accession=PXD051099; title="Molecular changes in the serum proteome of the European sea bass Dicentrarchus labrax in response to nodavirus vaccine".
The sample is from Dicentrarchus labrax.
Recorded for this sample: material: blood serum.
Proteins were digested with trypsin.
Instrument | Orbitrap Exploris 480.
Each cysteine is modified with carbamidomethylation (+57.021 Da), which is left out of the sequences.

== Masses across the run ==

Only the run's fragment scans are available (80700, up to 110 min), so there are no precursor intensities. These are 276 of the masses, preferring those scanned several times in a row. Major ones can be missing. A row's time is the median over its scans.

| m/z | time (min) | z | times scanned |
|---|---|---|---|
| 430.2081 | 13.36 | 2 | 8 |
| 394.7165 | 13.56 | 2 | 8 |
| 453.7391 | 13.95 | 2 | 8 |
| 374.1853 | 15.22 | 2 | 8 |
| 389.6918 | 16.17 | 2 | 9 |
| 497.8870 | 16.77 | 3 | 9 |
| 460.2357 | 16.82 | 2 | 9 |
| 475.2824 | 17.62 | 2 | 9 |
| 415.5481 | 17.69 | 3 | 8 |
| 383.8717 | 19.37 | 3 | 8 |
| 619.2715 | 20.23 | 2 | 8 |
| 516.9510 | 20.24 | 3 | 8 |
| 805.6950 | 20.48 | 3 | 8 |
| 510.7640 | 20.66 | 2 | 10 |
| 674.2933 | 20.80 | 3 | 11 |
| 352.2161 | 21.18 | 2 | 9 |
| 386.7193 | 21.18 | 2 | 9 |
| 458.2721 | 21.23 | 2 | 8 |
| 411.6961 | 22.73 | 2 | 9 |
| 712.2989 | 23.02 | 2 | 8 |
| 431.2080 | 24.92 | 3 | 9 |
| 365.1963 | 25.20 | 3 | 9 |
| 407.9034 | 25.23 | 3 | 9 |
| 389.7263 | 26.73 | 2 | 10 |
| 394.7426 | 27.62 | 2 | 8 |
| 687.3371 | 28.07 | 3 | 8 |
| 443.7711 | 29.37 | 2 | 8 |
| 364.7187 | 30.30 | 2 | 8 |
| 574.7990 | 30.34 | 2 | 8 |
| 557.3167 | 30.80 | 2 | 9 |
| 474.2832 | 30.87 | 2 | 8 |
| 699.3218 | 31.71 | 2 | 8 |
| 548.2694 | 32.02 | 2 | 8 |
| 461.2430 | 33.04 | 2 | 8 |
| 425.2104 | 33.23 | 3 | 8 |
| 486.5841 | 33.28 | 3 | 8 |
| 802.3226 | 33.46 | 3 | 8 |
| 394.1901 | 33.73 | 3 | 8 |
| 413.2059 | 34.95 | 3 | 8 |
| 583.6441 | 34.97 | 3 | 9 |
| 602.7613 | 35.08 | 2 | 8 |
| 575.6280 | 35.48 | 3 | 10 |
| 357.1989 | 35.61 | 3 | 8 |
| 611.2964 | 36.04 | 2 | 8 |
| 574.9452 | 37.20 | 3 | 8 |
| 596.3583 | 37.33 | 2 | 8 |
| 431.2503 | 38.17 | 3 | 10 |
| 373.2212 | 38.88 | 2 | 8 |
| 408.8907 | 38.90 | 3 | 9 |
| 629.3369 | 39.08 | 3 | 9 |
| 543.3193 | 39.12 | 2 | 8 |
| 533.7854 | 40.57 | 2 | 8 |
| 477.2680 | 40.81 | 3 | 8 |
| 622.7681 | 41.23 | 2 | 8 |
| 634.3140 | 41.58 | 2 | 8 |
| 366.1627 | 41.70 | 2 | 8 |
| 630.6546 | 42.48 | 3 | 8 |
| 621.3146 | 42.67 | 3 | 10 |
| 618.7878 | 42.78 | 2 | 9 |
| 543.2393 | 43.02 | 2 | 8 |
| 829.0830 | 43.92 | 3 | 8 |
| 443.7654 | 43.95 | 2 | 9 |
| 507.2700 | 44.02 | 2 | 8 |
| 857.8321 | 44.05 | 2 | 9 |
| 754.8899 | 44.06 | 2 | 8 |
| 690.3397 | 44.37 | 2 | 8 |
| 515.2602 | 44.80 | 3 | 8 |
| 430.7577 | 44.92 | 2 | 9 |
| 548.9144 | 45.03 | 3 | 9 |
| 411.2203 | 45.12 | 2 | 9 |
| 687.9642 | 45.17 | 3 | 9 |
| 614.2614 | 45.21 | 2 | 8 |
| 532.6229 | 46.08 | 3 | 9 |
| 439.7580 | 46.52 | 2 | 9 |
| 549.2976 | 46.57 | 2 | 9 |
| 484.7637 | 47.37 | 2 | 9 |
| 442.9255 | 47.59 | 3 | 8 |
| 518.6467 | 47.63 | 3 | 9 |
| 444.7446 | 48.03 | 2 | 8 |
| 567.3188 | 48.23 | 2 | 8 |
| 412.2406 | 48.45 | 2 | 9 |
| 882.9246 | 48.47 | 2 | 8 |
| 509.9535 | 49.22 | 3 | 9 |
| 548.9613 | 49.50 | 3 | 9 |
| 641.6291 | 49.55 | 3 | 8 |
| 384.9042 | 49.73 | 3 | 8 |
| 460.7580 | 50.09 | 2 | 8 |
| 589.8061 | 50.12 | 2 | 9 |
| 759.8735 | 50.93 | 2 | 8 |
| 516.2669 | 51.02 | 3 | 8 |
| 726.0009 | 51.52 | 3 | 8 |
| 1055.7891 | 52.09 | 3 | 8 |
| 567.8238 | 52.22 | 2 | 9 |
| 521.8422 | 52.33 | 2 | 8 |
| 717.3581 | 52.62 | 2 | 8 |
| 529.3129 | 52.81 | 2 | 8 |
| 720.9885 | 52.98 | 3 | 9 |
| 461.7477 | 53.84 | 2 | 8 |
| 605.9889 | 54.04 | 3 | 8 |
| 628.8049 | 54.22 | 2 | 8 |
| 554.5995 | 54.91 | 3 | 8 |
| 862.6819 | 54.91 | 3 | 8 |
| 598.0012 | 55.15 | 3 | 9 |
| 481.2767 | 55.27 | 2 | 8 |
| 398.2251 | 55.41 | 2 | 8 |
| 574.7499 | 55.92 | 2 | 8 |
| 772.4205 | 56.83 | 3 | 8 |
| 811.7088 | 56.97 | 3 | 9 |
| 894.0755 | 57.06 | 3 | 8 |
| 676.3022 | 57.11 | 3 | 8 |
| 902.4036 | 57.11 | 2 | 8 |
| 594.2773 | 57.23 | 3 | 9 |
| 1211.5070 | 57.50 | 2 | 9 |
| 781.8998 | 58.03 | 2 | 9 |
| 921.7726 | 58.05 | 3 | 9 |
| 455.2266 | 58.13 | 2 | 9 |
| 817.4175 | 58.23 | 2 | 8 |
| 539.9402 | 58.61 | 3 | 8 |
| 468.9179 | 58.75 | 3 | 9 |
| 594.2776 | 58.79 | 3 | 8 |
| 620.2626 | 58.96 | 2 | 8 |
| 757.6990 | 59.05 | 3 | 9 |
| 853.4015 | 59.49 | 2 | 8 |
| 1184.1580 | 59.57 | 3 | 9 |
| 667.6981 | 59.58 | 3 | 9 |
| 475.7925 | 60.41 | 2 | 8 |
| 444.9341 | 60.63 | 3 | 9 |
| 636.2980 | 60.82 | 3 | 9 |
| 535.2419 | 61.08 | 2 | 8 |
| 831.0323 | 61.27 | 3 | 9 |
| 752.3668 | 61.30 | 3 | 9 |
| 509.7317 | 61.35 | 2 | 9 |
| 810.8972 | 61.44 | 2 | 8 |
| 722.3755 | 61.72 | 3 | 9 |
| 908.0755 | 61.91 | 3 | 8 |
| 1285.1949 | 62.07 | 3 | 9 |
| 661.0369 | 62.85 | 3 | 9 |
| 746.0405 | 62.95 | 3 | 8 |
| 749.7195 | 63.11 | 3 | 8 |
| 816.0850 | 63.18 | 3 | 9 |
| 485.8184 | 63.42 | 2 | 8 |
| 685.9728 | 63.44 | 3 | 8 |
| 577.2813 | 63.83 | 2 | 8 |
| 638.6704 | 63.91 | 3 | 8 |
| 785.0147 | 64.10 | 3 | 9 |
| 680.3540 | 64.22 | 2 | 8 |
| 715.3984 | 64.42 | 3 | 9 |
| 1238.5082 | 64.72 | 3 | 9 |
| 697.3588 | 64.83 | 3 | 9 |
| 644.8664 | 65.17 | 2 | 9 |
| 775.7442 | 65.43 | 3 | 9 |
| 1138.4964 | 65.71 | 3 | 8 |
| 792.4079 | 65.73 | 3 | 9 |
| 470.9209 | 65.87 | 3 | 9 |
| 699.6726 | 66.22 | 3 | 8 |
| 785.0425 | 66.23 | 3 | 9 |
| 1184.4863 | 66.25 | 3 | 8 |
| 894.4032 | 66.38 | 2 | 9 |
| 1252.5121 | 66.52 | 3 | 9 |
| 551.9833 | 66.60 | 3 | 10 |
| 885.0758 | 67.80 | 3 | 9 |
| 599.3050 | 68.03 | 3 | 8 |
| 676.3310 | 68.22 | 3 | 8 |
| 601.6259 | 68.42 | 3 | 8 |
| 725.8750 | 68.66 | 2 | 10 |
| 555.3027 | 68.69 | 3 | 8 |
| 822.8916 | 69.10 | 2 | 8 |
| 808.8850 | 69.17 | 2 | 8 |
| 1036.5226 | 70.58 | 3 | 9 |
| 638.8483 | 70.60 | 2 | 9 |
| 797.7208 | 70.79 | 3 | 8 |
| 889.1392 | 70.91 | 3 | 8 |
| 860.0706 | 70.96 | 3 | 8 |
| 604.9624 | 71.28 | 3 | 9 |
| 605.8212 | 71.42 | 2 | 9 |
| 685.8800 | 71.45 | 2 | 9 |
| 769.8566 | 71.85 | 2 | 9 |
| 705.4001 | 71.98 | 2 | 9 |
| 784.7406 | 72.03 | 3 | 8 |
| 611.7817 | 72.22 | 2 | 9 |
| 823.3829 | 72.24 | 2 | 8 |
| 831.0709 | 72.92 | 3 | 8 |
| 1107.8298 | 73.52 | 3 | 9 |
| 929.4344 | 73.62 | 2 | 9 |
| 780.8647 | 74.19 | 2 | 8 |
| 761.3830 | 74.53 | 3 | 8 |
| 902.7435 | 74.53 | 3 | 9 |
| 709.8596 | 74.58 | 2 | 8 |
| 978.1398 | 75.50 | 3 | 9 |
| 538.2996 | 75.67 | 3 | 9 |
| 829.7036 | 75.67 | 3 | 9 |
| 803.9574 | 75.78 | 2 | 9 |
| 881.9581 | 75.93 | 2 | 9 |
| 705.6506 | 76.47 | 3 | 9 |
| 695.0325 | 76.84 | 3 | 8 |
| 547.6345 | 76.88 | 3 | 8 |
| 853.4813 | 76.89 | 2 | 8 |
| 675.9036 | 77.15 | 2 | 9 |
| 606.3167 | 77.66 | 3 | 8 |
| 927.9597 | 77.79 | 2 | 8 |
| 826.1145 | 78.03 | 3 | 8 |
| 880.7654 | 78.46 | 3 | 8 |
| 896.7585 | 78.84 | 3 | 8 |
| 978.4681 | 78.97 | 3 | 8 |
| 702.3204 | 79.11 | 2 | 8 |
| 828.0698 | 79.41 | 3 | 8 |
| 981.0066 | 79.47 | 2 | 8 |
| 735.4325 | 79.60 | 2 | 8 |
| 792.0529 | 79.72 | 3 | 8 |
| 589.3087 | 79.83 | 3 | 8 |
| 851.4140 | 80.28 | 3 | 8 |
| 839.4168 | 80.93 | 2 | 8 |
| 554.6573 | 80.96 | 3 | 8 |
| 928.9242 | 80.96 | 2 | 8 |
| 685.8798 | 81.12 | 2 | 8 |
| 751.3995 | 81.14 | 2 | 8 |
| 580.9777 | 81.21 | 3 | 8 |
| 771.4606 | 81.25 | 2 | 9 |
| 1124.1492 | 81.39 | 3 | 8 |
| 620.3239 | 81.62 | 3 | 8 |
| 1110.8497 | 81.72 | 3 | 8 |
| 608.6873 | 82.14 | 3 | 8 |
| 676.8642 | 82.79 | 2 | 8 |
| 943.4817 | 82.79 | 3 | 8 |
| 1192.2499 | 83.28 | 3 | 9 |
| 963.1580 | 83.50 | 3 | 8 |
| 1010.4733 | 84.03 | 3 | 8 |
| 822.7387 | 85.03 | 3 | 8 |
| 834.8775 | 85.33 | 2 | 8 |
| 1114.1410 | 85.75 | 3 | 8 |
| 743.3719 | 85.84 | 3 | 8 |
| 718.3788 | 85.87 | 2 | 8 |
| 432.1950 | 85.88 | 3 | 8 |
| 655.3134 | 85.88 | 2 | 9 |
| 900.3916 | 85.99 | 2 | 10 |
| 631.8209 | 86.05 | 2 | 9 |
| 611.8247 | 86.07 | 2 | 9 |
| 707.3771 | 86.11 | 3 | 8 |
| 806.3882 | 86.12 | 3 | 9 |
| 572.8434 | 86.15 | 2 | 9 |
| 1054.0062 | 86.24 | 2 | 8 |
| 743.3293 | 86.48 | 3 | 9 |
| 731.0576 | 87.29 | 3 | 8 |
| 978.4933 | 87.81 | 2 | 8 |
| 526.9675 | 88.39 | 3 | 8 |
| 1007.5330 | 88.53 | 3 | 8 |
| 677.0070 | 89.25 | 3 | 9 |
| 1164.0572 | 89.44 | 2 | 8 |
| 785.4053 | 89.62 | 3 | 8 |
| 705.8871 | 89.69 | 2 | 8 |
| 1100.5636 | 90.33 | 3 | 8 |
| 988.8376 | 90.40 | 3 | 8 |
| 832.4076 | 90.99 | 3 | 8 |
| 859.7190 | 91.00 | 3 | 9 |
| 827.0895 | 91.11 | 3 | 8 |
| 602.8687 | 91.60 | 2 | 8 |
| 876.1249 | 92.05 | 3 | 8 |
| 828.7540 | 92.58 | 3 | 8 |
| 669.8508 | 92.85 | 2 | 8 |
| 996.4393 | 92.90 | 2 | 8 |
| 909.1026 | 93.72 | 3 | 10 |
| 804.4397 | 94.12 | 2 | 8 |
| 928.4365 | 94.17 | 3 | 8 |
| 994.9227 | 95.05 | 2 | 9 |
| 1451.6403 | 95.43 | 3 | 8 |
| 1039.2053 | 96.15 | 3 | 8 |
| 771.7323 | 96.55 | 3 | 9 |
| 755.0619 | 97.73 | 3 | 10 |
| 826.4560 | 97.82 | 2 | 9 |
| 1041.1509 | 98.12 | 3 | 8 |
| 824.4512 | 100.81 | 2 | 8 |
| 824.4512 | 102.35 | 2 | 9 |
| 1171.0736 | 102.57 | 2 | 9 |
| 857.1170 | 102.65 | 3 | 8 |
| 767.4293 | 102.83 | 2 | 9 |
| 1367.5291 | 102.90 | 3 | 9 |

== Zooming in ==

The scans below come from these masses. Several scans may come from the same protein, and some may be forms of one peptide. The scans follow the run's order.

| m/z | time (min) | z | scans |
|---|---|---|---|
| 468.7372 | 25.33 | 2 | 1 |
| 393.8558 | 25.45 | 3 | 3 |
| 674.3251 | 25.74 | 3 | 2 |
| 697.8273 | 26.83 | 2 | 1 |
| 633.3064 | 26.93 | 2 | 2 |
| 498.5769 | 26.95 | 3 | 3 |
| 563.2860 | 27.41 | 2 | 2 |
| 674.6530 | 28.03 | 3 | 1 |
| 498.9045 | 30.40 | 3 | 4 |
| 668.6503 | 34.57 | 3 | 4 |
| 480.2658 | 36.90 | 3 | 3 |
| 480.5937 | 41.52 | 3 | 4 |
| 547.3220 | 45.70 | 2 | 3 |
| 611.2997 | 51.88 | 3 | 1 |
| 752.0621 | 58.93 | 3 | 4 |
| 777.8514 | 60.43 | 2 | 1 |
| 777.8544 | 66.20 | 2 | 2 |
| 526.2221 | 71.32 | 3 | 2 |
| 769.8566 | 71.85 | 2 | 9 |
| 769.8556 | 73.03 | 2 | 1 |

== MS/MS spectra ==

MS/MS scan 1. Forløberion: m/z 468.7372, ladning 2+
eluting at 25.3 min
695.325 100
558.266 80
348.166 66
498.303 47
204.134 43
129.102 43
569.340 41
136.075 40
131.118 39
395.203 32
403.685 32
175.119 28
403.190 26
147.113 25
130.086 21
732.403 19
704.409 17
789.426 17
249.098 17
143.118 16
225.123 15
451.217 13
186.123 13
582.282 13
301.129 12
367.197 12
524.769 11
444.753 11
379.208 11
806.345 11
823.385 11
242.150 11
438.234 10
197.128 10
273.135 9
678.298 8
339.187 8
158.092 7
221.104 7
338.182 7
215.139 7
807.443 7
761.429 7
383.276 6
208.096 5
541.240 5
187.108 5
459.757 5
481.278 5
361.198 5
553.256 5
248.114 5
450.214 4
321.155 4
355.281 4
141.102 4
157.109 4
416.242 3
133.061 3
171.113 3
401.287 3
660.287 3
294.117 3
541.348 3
Peak annotations:
175.119,y1 +R
338.182,y2 +Y
395.203,y3 +G
558.266,y4 +Y
695.325,y5 +H
348.166,y5++
823.385,y6 +Q
242.150,b2 +LQ
379.208,b3 +H
157.109,y1-H2O
158.092,y1-NH3
321.155,y2-NH3
541.240,y4-NH3
678.298,y5-NH3
403.685,y6-NH3++
225.123,b2-NH3
361.198,b3-H2O
273.135,int HY-CO
301.129,int HY
136.075,immonium Y
Matches:
* LQHYGYR | 99%
From: Sushi domain-containing protein (A0A8C4NNZ1)

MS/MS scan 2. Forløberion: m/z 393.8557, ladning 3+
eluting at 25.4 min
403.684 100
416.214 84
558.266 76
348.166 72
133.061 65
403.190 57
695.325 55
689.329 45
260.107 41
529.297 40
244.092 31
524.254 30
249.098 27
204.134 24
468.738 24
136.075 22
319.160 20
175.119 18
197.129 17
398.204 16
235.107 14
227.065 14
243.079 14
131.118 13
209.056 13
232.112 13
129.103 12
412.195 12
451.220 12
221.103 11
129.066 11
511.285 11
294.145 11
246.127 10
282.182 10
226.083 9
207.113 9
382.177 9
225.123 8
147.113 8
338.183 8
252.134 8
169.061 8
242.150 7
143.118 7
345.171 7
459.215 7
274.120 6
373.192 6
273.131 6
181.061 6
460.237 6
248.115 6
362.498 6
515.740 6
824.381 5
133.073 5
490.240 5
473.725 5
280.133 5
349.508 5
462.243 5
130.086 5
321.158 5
Compared with scan 1, the neutral mass is about 243.09 Da heavier. Recurring here: that scan's y1, y2, y4, y5 and y5++.
Peak annotations:
175.119,y1 +R
338.183,y2 +Y
558.266,y4 +YG
695.325,y5 +H
348.166,y5++
412.195,y6++ +Q
468.738,y7++ +L
244.092,b2 +DQ
321.158,y2-NH3
403.684,y6-NH3++
524.254,y8-NH3++
226.083,b2-H2O
227.065,b2-NH3
136.075,immonium Y
Matches:
* DQLQHYGYR | 99%
From: Sushi domain-containing protein (A0A8C4NNZ1)

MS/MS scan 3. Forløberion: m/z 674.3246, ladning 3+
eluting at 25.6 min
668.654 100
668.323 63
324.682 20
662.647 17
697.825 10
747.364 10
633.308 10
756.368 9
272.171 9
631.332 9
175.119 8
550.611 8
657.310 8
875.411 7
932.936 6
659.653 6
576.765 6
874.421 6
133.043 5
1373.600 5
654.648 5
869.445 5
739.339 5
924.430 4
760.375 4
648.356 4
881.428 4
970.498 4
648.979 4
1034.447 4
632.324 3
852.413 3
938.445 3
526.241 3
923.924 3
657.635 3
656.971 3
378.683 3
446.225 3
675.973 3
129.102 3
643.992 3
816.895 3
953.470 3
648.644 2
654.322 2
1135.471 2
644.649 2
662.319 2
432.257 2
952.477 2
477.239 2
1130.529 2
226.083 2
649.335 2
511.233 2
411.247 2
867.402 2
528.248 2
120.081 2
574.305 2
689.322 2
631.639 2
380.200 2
Peak annotations:
175.119,y1 +R
272.171,y2 +P
648.356,y5 +GYR
324.682,y5++
446.225,y7++ +NE
526.241,y8++ +C
576.765,y9++ +T
633.308,y10++ +I
697.825,y11++ +E
747.364,y12++ +V
550.611,y13+++ +R
631.639,y15+++ +NE
528.248,b4
756.368,b6 +VE
378.683,b6++
869.445,b7 +I
970.498,b8 +T
1130.529,b9 +C
1373.600,b11 +NE
875.411,b14++ +GYR
923.924,b15++ +P
411.247,y3-NH3
574.305,y4-NH3
631.332,y5-NH3
760.375,y6-NH3
380.200,y6-H2O++
874.421,y7-NH3
1034.447,y8-NH3
689.322,y11-NH3++
816.895,y13-NH3++
881.428,y14-NH3++
938.445,y15-NH3++
226.083,b2-NH3
511.233,b4-NH3
739.339,b6-NH3
852.413,b7-NH3
952.477,b8-H2O
953.470,b8-NH3
477.239,b8-NH3++
668.323,parent-H2O+++
668.654,parent-NH3+++
133.043,immonium C(cam)
924.430,b15++ isotope
Matches:
* QNERVEITCNEGYRPR | 99%
From: Sushi domain-containing protein (A0A8C4NNZ1)

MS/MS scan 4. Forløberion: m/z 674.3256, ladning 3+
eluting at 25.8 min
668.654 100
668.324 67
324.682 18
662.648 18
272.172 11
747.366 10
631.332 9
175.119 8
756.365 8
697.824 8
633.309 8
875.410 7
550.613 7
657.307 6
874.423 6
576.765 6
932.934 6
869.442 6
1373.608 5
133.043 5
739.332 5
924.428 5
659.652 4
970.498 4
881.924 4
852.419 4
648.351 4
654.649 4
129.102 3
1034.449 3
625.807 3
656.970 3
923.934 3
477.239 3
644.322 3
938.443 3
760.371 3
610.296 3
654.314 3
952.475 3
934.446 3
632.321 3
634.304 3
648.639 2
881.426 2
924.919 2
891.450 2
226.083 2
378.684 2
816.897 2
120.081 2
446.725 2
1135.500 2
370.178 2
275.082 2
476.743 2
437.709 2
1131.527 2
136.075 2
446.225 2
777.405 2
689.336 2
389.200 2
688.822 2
The same precursor as scan 3 and at about the same time. Shared peaks include scan 3's y5, y5++, y7++, y9++, y10++, y11++, y12++ and y13+++.
Peak annotations:
175.119,y1 +R
272.172,y2 +P
648.351,y5 +GYR
324.682,y5++
777.405,y6 +E
389.200,y6++
891.450,y7 +N
446.225,y7++
576.765,y9++ +TC
633.309,y10++ +I
697.824,y11++ +E
747.366,y12++ +V
550.613,y13+++ +R
756.365,b6
378.684,b6++
869.442,b7 +I
970.498,b8 +T
1373.608,b11 +CNE
875.410,b14++ +GYR
923.934,b15++ +P
631.332,y5-NH3
760.371,y6-NH3
874.423,y7-NH3
437.709,y7-NH3++
1034.449,y8-NH3
1135.500,y9-NH3
688.822,y11-H2O++
816.897,y13-NH3++
881.426,y14-NH3++
938.443,y15-NH3++
226.083,b2-NH3
610.296,b5-NH3
739.332,b6-NH3
370.178,b6-NH3++
852.419,b7-NH3
952.475,b8-H2O
476.743,b8-H2O++
477.239,b8-NH3++
668.324,parent-H2O+++
668.654,parent-NH3+++
275.082,int CN
133.043,immonium C(cam)
136.075,immonium Y
881.924,y14-NH3++ isotope
924.428,b15++ isotope
Matches:
* QNERVEITCNEGYRPR | 99%
From: Sushi domain-containing protein (A0A8C4NNZ1)

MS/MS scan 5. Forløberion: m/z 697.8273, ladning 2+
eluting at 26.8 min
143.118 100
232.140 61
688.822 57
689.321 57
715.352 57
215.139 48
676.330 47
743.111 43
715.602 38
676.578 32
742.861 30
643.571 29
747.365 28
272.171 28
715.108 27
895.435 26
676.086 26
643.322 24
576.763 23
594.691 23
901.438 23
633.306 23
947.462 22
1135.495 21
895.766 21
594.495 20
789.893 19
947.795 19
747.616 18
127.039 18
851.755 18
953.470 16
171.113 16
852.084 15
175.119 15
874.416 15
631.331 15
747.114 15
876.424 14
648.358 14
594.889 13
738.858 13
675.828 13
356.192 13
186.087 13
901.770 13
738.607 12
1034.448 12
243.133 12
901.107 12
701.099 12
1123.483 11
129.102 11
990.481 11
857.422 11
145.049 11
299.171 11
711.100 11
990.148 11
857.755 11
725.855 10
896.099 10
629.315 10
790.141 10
Compared with scan 3, this peptide measures about 626.31 Da lighter. Recurring here: that scan's y1, y2, y5, y9++ and y10++. Shifted by that mass: that scan's b7 to 243.133 (b2 here).
Peak annotations:
175.119,y1 +R
272.171,y2 +P
648.358,y5 +GYR
576.763,y9++
633.306,y10++ +I
243.133,b2 +EI
1123.483,b9
631.331,y5-NH3
874.416,y7-NH3
1034.448,y8-NH3
1135.495,y9-NH3
215.139,a2
688.822,parent-H2O++
689.321,parent-NH3++
Matches:
* EITCNEGYRPR | 99%
From: Sushi domain-containing protein (A0A8C4NNZ1)

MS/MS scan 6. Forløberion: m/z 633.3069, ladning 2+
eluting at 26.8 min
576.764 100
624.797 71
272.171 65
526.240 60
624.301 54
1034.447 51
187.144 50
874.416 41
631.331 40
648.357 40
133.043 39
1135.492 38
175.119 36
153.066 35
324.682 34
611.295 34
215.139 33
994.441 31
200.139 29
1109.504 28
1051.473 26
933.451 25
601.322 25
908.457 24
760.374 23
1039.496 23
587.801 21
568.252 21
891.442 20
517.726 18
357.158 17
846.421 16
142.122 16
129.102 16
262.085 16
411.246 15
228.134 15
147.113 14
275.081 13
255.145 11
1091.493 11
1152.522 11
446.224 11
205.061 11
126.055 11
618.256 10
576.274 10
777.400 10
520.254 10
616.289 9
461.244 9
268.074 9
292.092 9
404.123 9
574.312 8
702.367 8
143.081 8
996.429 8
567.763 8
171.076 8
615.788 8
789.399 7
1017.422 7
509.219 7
Relative to scan 5, this peptide measures about 129.04 Da lighter. Shared peaks include that scan's y1, y2, y5 and y9++. Moved by the same mass: that scan's b9 to 994.441 (b8 here).
Peak annotations:
175.119,y1 +R
272.171,y2 +P
648.357,y5 +GYR
324.682,y5++
777.400,y6 +E
891.442,y7 +N
446.224,y7++
1051.473,y8 +C
526.240,y8++
1152.522,y9 +T
576.764,y9++
215.139,b2 +IT
618.256,b5 +CNE
994.441,b8 +GYR
1091.493,b9 +P
255.145,y2-NH3
411.246,y3-NH3
574.312,y4-NH3
631.331,y5-NH3
760.374,y6-NH3
874.416,y7-NH3
1034.447,y8-NH3
517.726,y8-NH3++
1135.492,y9-NH3
567.763,y9-H2O++
568.252,y9-NH3++
357.158,b3-H2O
187.144,a2
624.301,parent-H2O++
624.797,parent-NH3++
262.085,int TC
275.081,int CN
404.123,int CNE
133.043,immonium C(cam)
Matches:
* ITCNEGYRPR | 99%
From: Sushi domain-containing protein (A0A8C4NNZ1)

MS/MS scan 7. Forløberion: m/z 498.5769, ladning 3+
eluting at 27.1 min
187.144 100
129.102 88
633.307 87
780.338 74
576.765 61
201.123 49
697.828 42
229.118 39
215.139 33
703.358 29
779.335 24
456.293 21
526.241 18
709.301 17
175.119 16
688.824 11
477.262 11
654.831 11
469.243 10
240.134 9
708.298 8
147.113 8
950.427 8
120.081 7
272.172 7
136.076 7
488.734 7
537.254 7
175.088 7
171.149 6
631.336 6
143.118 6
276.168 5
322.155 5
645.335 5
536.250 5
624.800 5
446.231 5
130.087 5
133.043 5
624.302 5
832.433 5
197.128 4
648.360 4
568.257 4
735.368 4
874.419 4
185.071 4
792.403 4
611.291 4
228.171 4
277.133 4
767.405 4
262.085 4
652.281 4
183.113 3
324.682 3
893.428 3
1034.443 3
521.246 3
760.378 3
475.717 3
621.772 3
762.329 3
Against scan 5, the neutral mass is about 99.07 Da heavier. Recurring here: that scan's y1, y2, y5, y9++ and y10++.
Peak annotations:
175.119,y1 +R
272.172,y2 +P
648.360,y5 +GYR
324.682,y5++
526.241,y8++ +CNE
576.765,y9++ +T
633.307,y10++ +I
697.828,y11++ +E
229.118,b2 +VE
631.336,y5-NH3
760.378,y6-NH3
874.419,y7-NH3
1034.443,y8-NH3
568.257,y9-NH3++
624.302,y10-H2O++
624.800,y10-NH3++
688.824,y11-H2O++
201.123,a2
133.043,immonium C(cam)
136.076,immonium Y
Matches:
* VEITCNEGYRPR | 99%
From: Sushi domain-containing protein (A0A8C4NNZ1)

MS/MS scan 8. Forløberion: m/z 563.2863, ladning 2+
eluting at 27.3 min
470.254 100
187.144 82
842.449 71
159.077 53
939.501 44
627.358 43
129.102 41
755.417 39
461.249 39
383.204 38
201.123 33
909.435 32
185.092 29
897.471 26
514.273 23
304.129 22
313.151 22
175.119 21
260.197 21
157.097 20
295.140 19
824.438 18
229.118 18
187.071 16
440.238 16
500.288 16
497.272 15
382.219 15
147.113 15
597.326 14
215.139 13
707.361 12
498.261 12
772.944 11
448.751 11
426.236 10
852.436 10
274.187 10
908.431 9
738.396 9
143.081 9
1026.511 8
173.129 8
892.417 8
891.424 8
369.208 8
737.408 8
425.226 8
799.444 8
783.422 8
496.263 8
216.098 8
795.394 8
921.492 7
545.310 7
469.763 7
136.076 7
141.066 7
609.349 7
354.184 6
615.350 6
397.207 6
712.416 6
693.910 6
Peak annotations:
147.113,y1 +K
397.207,y3 +SY
498.261,y4 +T
597.326,y5 +V
783.422,y7 +SV
897.471,y8 +N
1026.511,y9 +E
229.118,b2 +VE
129.102,y1-H2O
440.238,y8-H2O++
201.123,a2
136.076,immonium Y
Matches:
* VENSVVTSYK | 85%
* another sequence or form | 15%
From: Sushi domain-containing protein (A0A8C4NNZ1)

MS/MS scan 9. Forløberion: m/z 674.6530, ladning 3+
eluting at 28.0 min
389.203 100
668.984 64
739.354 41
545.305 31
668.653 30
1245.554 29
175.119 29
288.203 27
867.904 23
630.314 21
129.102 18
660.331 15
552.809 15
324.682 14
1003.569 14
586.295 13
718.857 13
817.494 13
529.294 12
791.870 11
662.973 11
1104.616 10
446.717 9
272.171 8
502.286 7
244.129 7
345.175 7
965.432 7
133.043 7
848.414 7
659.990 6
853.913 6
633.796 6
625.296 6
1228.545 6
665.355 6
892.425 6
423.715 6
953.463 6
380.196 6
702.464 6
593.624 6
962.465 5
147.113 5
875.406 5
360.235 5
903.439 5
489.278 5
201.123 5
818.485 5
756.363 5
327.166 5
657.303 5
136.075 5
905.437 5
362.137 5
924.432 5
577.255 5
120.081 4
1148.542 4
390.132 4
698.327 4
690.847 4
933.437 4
Compared with scan 4, the neutral mass is about 0.98 Da heavier. Recurring here: scan 4's b6, y1, y2, y5++ and y6++. Shifted by that mass, divided by the ion's charge: that scan's y7 to 892.425, y7++ to 446.717, y9++ to 577.255, y10++ to 633.796, y11++ to 698.327.
Peak annotations:
175.119,y1 +R
272.171,y2 +P
324.682,y5++ +GYR
389.203,y6++ +E
892.425,y7 +N[+0.9840]
446.717,y7++
577.255,y9++ +TC
633.796,y10++ +I
698.327,y11++ +E
756.363,b6
1245.554,b10
380.196,y6-H2O++
875.406,y7-NH3
953.463,b8-NH3
668.653,parent-H2O+++
668.984,parent-NH3+++
133.043,immonium C(cam)
136.075,immonium Y
Matches:
* QNERVEITCN[+0.9840]EGYRPR | 99%
From: Sushi domain-containing protein (A0A8C4NNZ1)

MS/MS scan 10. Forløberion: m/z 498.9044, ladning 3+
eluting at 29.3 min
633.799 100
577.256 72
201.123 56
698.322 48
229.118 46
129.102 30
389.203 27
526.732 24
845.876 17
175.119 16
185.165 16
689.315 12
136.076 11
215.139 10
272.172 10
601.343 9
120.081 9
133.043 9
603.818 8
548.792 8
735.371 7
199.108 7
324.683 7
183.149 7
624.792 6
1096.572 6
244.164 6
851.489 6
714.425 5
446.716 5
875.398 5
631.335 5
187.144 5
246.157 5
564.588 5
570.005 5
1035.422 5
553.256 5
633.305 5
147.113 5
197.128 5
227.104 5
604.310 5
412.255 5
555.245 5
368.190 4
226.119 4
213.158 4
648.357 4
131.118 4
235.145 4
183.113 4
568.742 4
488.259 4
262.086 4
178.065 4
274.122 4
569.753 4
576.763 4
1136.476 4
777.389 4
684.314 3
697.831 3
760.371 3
Against scan 7, the neutral mass is about 0.98 Da heavier. Shared peaks include scan 7's b2, y1, y2, y5 and y5++. Shifted by that mass, divided by the ion's charge: scan 7's y8++ to 526.732, y9++ to 577.256, y10++ to 633.799, y11++ to 698.322.
Peak annotations:
175.119,y1 +R
272.172,y2 +P
648.357,y5 +GYR
324.683,y5++
389.203,y6++ +E
446.716,y7++ +N[+0.9840]
526.732,y8++ +C
577.256,y9++ +T
633.799,y10++ +I
698.322,y11++ +E
229.118,b2 +VE
631.335,y5-NH3
760.371,y6-NH3
875.398,y7-NH3
1035.422,y8-NH3
1136.476,y9-NH3
568.742,y9-NH3++
624.792,y10-H2O++
689.315,y11-H2O++
201.123,a2
187.144,int IT-CO
197.128,int IT-H2O
215.139,int IT
262.086,int TC
133.043,immonium C(cam)
136.076,immonium Y
Matches:
* VEITCN[+0.9840]EGYRPR | 99%
From: Sushi domain-containing protein (A0A8C4NNZ1)

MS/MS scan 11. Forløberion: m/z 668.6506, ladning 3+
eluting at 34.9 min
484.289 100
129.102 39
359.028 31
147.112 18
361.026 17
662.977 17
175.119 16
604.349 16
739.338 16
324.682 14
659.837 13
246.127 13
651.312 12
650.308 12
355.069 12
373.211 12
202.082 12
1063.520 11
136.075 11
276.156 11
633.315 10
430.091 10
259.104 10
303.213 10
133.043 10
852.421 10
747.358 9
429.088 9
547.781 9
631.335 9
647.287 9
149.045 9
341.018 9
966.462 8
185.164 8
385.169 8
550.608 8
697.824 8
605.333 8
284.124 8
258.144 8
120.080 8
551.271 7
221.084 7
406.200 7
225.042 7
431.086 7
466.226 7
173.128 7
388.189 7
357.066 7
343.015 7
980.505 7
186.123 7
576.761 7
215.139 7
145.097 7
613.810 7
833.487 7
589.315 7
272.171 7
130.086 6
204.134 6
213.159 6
Relative to scan 3, this peptide measures about 17.02 Da lighter. Recurring here: scan 3's y1, y2, y5++, y9++, y10++, y11++, y12++ and y13+++. Shifted by that mass: scan 3's b6 to 739.338, b7 to 852.421.
Peak annotations:
175.119,y1 +R
272.171,y2 +P
324.682,y5++ +GYR
576.761,y9++
633.315,y10++ +I
697.824,y11++ +E
747.358,y12++ +V
550.608,y13+++ +R
739.338,b6
852.421,b7 +I
631.335,y5-NH3
662.977,parent-NH3+++
133.043,immonium C(cam)
136.075,immonium Y
Matches:
* [-17.0265]-QNERVEITCNEGYRPR | 90%
From: Sushi domain-containing protein (A0A8C4NNZ1)

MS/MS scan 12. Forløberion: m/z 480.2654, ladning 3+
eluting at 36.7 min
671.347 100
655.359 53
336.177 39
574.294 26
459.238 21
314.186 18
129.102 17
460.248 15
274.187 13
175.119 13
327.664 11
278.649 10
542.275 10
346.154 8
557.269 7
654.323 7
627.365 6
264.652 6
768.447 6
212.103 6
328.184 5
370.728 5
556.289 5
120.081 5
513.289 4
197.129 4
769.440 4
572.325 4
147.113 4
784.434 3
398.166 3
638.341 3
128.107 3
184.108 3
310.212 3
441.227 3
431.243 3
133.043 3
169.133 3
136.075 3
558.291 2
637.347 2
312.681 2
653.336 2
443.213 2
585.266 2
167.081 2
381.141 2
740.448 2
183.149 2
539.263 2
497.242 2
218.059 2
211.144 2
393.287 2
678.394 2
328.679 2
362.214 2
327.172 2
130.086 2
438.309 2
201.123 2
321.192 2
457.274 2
Peak annotations:
175.119,y1 +R
274.187,y2 +V
460.248,y4 +GE
574.294,y5 +N
671.347,y6 +P
336.177,y6++
784.434,y7 +I
218.059,b2 +CG
346.154,b3 +K
459.238,b4 +I
556.289,b5 +P
278.649,b5++
655.359,b6 +V
328.184,b6++
768.447,b7 +I
557.269,y5-NH3
653.336,y6-H2O
654.323,y6-NH3
327.172,y6-H2O++
327.664,y6-NH3++
441.227,b4-H2O
539.263,b5-NH3
637.347,b6-H2O
133.043,a1
431.243,a4
627.365,a6
740.448,a7
169.133,int PV-CO
183.149,int IP-CO
184.108,int PN-CO
197.129,int PV
211.144,int IP
212.103,int PN
310.212,int IPV
398.166,int PNGE
438.309,int KIPV
Matches:
* CGKIPVIPNGEVR | 99%
From: Sushi domain-containing protein (A0A8C4NNZ1)

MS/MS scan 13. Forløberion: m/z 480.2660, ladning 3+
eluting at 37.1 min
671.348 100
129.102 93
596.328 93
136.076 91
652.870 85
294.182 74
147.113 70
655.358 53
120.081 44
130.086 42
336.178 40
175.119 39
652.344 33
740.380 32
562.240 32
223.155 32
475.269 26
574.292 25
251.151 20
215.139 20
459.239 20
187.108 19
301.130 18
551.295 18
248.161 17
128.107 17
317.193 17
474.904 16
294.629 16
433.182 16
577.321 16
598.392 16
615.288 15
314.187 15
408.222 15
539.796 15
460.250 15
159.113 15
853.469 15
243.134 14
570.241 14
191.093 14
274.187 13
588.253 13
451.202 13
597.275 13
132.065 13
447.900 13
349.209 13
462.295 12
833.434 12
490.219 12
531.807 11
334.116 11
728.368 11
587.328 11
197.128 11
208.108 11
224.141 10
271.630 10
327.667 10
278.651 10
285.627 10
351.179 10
Same precursor as scan 12 and at about the same time. Recurring here: scan 12's b5++, b6, y1, y2, y4, y5, y6 and y6++.
Peak annotations:
175.119,y1 +R
274.187,y2 +V
460.250,y4 +GE
574.292,y5 +N
671.348,y6 +P
336.178,y6++
459.239,b4
278.651,b5++ +P
655.358,b6 +V
327.667,y6-NH3++
Matches:
* CGKIPVIPNGEVR | 99%
From: Sushi domain-containing protein (A0A8C4NNZ1)
Probable second peptide in the scan: YHFNPETAYAAR, 3+, precursor 480.56. Ions: b2 301.130, y3 317.193, y5 551.295, b4 562.240, y6 652.344

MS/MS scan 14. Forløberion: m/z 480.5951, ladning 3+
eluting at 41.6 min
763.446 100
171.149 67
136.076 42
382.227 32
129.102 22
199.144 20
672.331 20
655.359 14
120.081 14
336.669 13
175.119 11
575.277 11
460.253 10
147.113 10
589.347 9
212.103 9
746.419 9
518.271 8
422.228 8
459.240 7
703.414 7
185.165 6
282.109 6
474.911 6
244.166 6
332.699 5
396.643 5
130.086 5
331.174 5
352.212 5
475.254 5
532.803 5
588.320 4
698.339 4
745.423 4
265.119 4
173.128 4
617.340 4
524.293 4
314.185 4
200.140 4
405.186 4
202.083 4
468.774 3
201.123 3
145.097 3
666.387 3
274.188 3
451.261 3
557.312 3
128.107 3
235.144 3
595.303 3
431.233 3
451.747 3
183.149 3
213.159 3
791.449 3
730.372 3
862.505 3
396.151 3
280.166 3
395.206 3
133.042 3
Compared with scan 13, this peptide measures about 0.99 Da heavier. The peaks in common include that scan's b4, b6, y1, y2 and y4. Moved by the same mass, divided by the ion's charge: scan 13's y5 to 575.277, y6 to 672.331, y6++ to 336.669.
Peak annotations:
175.119,y1 +R
274.188,y2 +V
460.253,y4 +GE
575.277,y5 +N[+0.9840]
672.331,y6 +P
336.669,y6++
459.240,b4
655.359,b6 +PV
133.042,a1
Matches:
* CGKIPVIPN[+0.9840]GEVR | 99%
From: Sushi domain-containing protein (A0A8C4NNZ1)

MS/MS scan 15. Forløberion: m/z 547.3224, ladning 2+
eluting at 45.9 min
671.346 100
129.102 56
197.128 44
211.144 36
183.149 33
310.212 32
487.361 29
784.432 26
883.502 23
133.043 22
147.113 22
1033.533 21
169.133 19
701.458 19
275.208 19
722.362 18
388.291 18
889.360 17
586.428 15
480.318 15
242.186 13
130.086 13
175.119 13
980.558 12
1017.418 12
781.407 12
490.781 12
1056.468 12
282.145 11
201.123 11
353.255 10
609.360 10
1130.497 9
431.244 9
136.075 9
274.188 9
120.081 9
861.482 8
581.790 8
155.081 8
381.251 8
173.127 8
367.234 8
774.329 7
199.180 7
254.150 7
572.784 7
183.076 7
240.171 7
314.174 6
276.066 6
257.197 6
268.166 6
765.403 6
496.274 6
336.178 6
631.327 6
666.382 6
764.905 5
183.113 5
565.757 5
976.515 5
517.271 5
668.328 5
Compared with scan 12, the neutral mass is about 345.14 Da lighter. Recurring here: scan 12's y1, y2, y6, y6++ and y7. Shifted by that mass: scan 12's b5 to 211.144 (b2 here), b6 to 310.212 (b3 here).
Peak annotations:
175.119,y1 +R
274.188,y2 +V
671.346,y6
336.178,y6++
784.432,y7 +I
883.502,y8 +V
980.558,y9 +P
490.781,y9++
211.144,b2 +IP
310.212,b3 +V
183.149,a2
Matches:
* IPVIPNGEVR | 99%
From: Sushi domain-containing protein (A0A8C4NNZ1)

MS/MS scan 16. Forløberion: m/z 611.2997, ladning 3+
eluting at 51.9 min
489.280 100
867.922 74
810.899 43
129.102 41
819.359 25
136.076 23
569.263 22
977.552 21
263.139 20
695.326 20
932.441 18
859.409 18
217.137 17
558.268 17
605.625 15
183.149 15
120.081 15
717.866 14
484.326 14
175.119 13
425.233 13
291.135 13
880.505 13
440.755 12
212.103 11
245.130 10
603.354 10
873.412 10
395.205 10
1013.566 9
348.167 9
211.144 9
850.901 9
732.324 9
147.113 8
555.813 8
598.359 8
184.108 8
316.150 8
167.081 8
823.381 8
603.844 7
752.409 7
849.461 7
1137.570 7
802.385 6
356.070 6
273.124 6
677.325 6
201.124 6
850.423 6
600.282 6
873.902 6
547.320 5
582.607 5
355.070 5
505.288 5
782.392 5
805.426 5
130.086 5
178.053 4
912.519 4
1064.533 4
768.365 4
Relative to scan 2, the neutral mass is about 652.33 Da heavier. The peaks in common include that scan's y1, y4, y5 and y5++.
Peak annotations:
175.119,y1 +R
395.205,y3 +GY
558.268,y4 +Y
695.326,y5 +H
348.167,y5++
823.381,y6 +Q
1064.533,y8 +QL
717.866,y11++ +VRD
782.392,y12++ +E
810.899,y13++ +G
867.922,y14++ +N
212.103,b2 +PN
768.365,b7
1137.570,b10 +QLQ
802.385,y13-NH3++
859.409,y14-NH3++
184.108,a2
605.625,parent-NH3+++
136.076,immonium Y
Matches:
* PNGEVRDQLQHYGYR | 99%
From: Sushi domain-containing protein (A0A8C4NNZ1)

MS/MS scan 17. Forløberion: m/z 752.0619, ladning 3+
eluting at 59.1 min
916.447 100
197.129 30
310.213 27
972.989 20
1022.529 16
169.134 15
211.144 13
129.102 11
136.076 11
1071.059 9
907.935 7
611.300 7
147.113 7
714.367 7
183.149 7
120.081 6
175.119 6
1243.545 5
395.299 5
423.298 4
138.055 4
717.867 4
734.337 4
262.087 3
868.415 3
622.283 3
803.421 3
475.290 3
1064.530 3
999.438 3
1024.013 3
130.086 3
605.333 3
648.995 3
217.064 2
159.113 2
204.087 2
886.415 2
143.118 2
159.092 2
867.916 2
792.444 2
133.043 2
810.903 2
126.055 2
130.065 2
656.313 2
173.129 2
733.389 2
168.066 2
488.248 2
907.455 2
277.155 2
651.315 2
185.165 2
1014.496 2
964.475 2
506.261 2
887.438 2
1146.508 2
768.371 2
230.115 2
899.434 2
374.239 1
Against scan 16, the neutral mass is about 422.29 Da heavier. Recurring here: that scan's y1, y8, y11++, y13++ and y14++.
Peak annotations:
175.119,y1 +R
1064.530,y8
717.867,y11++ +VRD
810.903,y13++ +GE
867.916,y14++ +N
916.447,y15++ +P
972.989,y16++ +I
648.995,y16+++
1022.529,y17++ +V
1071.059,y18++ +P
714.367,y18+++
211.144,b2 +IP
310.213,b3 +V
423.298,b4 +I
907.935,y15-NH3++
964.475,y16-NH3++
183.149,a2
169.134,int PV-CO
197.129,int PV
136.076,immonium Y
868.415,y14++ isotope
Matches:
* IPVIPNGEVRDQLQHYGYR | 99%
From: Sushi domain-containing protein (A0A8C4NNZ1)

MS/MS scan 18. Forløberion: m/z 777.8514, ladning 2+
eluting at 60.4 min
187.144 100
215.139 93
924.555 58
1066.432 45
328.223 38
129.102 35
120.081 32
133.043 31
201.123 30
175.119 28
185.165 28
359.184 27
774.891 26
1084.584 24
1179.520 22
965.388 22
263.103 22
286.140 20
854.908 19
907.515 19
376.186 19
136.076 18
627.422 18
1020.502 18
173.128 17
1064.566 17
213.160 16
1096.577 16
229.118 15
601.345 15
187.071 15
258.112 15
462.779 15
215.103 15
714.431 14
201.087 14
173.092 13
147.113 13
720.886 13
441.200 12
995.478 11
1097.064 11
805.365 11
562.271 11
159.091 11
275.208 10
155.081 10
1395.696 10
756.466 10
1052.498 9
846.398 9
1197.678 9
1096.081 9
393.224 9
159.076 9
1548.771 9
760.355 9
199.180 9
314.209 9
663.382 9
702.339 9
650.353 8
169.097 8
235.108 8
Peak annotations:
175.119,y1 +R
562.271,y4 +GQW[+15.9949]
805.365,y6 +NE
965.388,y7 +C
1066.432,y8 +T
1179.520,y9 +L
263.103,b2 +FD
376.186,b3 +I
359.184,y2-H2O
235.108,a2
120.081,immonium F
133.043,immonium C(cam)
159.091,immonium W
Matches:
* FDILTCNEGQW[+15.9949]R | 70%
* another sequence or form | 30%
From: Sushi domain-containing protein (A0A8C4NNZ1), if the peptide is right

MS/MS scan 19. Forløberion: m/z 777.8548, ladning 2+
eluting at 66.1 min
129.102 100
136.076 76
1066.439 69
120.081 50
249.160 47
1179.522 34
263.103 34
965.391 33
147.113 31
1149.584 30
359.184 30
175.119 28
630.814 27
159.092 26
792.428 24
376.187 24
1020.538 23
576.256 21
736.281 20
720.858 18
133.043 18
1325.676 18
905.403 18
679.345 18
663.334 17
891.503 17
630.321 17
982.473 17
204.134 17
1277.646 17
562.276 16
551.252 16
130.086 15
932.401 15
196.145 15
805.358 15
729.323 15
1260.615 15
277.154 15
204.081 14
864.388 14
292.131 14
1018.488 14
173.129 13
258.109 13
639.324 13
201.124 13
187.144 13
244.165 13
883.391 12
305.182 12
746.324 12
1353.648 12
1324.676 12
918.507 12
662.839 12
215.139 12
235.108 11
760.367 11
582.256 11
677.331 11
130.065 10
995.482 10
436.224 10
Peak annotations:
175.119,y1 +R
562.276,y4 +GQW[+15.9949]
805.358,y6 +NE
965.391,y7 +C
1066.439,y8 +T
1179.522,y9 +L
263.103,b2 +FD
376.187,b3 +I
864.388,b7
359.184,y2-H2O
235.108,a2
120.081,immonium F
133.043,immonium C(cam)
159.092,immonium W
Matches:
* FDILTCNEGQW[+15.9949]R | 70%
* another sequence or form | 30%
From: Sushi domain-containing protein (A0A8C4NNZ1), if the peptide is right

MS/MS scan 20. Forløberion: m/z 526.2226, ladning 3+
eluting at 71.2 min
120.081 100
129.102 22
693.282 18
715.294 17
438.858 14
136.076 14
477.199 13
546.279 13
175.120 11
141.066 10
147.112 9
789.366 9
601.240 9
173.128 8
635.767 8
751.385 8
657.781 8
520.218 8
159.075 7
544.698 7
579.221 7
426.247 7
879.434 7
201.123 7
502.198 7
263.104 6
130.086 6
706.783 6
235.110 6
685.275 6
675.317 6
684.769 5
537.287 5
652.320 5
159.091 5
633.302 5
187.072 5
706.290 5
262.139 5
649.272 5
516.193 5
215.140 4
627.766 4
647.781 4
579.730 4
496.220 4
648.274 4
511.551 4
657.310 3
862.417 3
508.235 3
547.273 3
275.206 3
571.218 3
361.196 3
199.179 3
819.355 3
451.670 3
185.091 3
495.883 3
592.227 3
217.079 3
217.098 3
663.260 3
Peak annotations: no assignments
Matches: unassigned

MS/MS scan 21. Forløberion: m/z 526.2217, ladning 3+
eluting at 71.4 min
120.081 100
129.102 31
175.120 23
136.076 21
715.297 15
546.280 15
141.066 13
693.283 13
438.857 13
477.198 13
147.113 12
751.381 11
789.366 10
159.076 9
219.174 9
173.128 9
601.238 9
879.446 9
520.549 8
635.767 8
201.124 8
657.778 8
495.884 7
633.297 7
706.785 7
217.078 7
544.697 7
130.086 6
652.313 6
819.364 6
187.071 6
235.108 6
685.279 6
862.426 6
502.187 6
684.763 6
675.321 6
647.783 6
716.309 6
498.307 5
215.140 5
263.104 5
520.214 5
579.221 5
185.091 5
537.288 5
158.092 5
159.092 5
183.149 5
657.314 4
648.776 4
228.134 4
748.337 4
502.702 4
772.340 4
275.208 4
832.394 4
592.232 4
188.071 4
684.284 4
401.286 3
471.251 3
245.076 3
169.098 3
Peak annotations: no assignments
Matches: no peptide assigned

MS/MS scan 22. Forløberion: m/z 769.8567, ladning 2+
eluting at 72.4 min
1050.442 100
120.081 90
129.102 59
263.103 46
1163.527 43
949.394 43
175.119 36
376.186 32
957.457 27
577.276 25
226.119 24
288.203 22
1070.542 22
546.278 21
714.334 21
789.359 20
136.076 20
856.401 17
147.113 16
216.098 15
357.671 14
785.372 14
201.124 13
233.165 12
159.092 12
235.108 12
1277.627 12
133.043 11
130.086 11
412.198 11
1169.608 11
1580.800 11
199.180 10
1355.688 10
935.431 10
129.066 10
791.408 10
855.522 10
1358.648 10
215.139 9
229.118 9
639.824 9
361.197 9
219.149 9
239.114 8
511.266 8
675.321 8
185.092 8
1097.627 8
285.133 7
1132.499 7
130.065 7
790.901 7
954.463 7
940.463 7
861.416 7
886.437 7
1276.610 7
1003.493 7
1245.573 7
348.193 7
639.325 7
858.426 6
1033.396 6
Peak annotations:
175.119,y1 +R
361.197,y2 +W
546.278,y4 +GQ
675.321,y5 +E
789.359,y6 +N
949.394,y7 +C
1163.527,y9 +LT
1276.610,y10 +I
263.103,b2 +FD
376.186,b3 +I
235.108,a2
348.193,a3
201.124,int DI-CO
215.139,int LT
229.118,int DI
120.081,immonium F
133.043,immonium C(cam)
159.092,immonium W
Matches:
* FDILTCNEGQWR | 99%
From: Sushi domain-containing protein (A0A8C4NNZ1)

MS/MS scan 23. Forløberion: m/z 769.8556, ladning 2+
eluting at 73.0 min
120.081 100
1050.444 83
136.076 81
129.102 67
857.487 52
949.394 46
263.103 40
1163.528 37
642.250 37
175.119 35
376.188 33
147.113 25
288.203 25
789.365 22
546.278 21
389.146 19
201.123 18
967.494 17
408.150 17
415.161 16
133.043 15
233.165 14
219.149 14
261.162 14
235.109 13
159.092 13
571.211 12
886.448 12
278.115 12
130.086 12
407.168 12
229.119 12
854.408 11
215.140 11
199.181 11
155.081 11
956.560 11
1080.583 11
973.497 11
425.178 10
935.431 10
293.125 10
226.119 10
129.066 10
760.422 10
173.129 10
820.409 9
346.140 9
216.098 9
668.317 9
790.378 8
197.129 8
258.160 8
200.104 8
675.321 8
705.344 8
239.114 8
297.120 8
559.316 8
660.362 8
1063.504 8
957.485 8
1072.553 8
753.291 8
The same precursor as scan 22. Shared peaks include that scan's b2, b3, y1, y4, y5, y6, y7 and y9.
Peak annotations:
175.119,y1 +R
546.278,y4 +GQW
675.321,y5 +E
789.365,y6 +N
949.394,y7 +C
1163.528,y9 +LT
263.103,b2 +FD
376.188,b3 +I
235.109,a2
120.081,immonium F
133.043,immonium C(cam)
159.092,immonium W
Matches:
* FDILTCNEGQWR | 99%
From: Sushi domain-containing protein (A0A8C4NNZ1)

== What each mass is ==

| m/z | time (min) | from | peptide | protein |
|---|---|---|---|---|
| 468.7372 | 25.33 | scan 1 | LQHYGYR | Sushi domain-containing protein (A0A8C4NNZ1) |
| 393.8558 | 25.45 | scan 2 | DQLQHYGYR | Sushi domain-containing protein (A0A8C4NNZ1) |
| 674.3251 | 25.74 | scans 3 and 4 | QNERVEITCNEGYRPR | Sushi domain-containing protein (A0A8C4NNZ1) |
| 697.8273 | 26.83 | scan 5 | EITCNEGYRPR | Sushi domain-containing protein (A0A8C4NNZ1) |
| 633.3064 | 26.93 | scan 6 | ITCNEGYRPR | Sushi domain-containing protein (A0A8C4NNZ1) |
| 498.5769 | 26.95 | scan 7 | VEITCNEGYRPR | Sushi domain-containing protein (A0A8C4NNZ1) |
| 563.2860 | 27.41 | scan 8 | VENSVVTSYK | Sushi domain-containing protein (A0A8C4NNZ1) |
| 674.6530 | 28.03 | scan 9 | QNERVEITCN[+0.9840]EGYRPR | Sushi domain-containing protein (A0A8C4NNZ1) |
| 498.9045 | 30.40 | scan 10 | VEITCN[+0.9840]EGYRPR | Sushi domain-containing protein (A0A8C4NNZ1) |
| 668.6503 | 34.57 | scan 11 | [-17.0265]-QNERVEITCNEGYRPR | Sushi domain-containing protein (A0A8C4NNZ1) |
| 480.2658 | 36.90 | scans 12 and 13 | CGKIPVIPNGEVR | Sushi domain-containing protein (A0A8C4NNZ1) |
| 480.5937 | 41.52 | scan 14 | CGKIPVIPN[+0.9840]GEVR | Sushi domain-containing protein (A0A8C4NNZ1) |
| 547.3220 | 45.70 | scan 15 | IPVIPNGEVR | Sushi domain-containing protein (A0A8C4NNZ1) |
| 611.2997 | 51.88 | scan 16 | PNGEVRDQLQHYGYR | Sushi domain-containing protein (A0A8C4NNZ1) |
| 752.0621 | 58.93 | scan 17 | IPVIPNGEVRDQLQHYGYR | Sushi domain-containing protein (A0A8C4NNZ1) |
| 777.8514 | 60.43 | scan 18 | FDILTCNEGQW[+15.9949]R (uncertain) | Sushi domain-containing protein (A0A8C4NNZ1), if the peptide is right |
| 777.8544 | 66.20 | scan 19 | FDILTCNEGQW[+15.9949]R (uncertain) | Sushi domain-containing protein (A0A8C4NNZ1), if the peptide is right |
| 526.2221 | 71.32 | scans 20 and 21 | unlabelled | - |
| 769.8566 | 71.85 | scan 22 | FDILTCNEGQWR | Sushi domain-containing protein (A0A8C4NNZ1) |
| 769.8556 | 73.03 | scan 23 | FDILTCNEGQWR | Sushi domain-containing protein (A0A8C4NNZ1) |

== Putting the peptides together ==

- Scans 1, 2, 3, 4, 5, 6, 7, 8, 9, 10, 11, 12, 13, 14, 15, 16, 17, 22 and 23: 12 peptides of Sushi domain-containing protein (A0A8C4NNZ1). These scans cover residues 613-662 and 684-693 of its 1129 residues. Scans 18 and 19 may belong here too.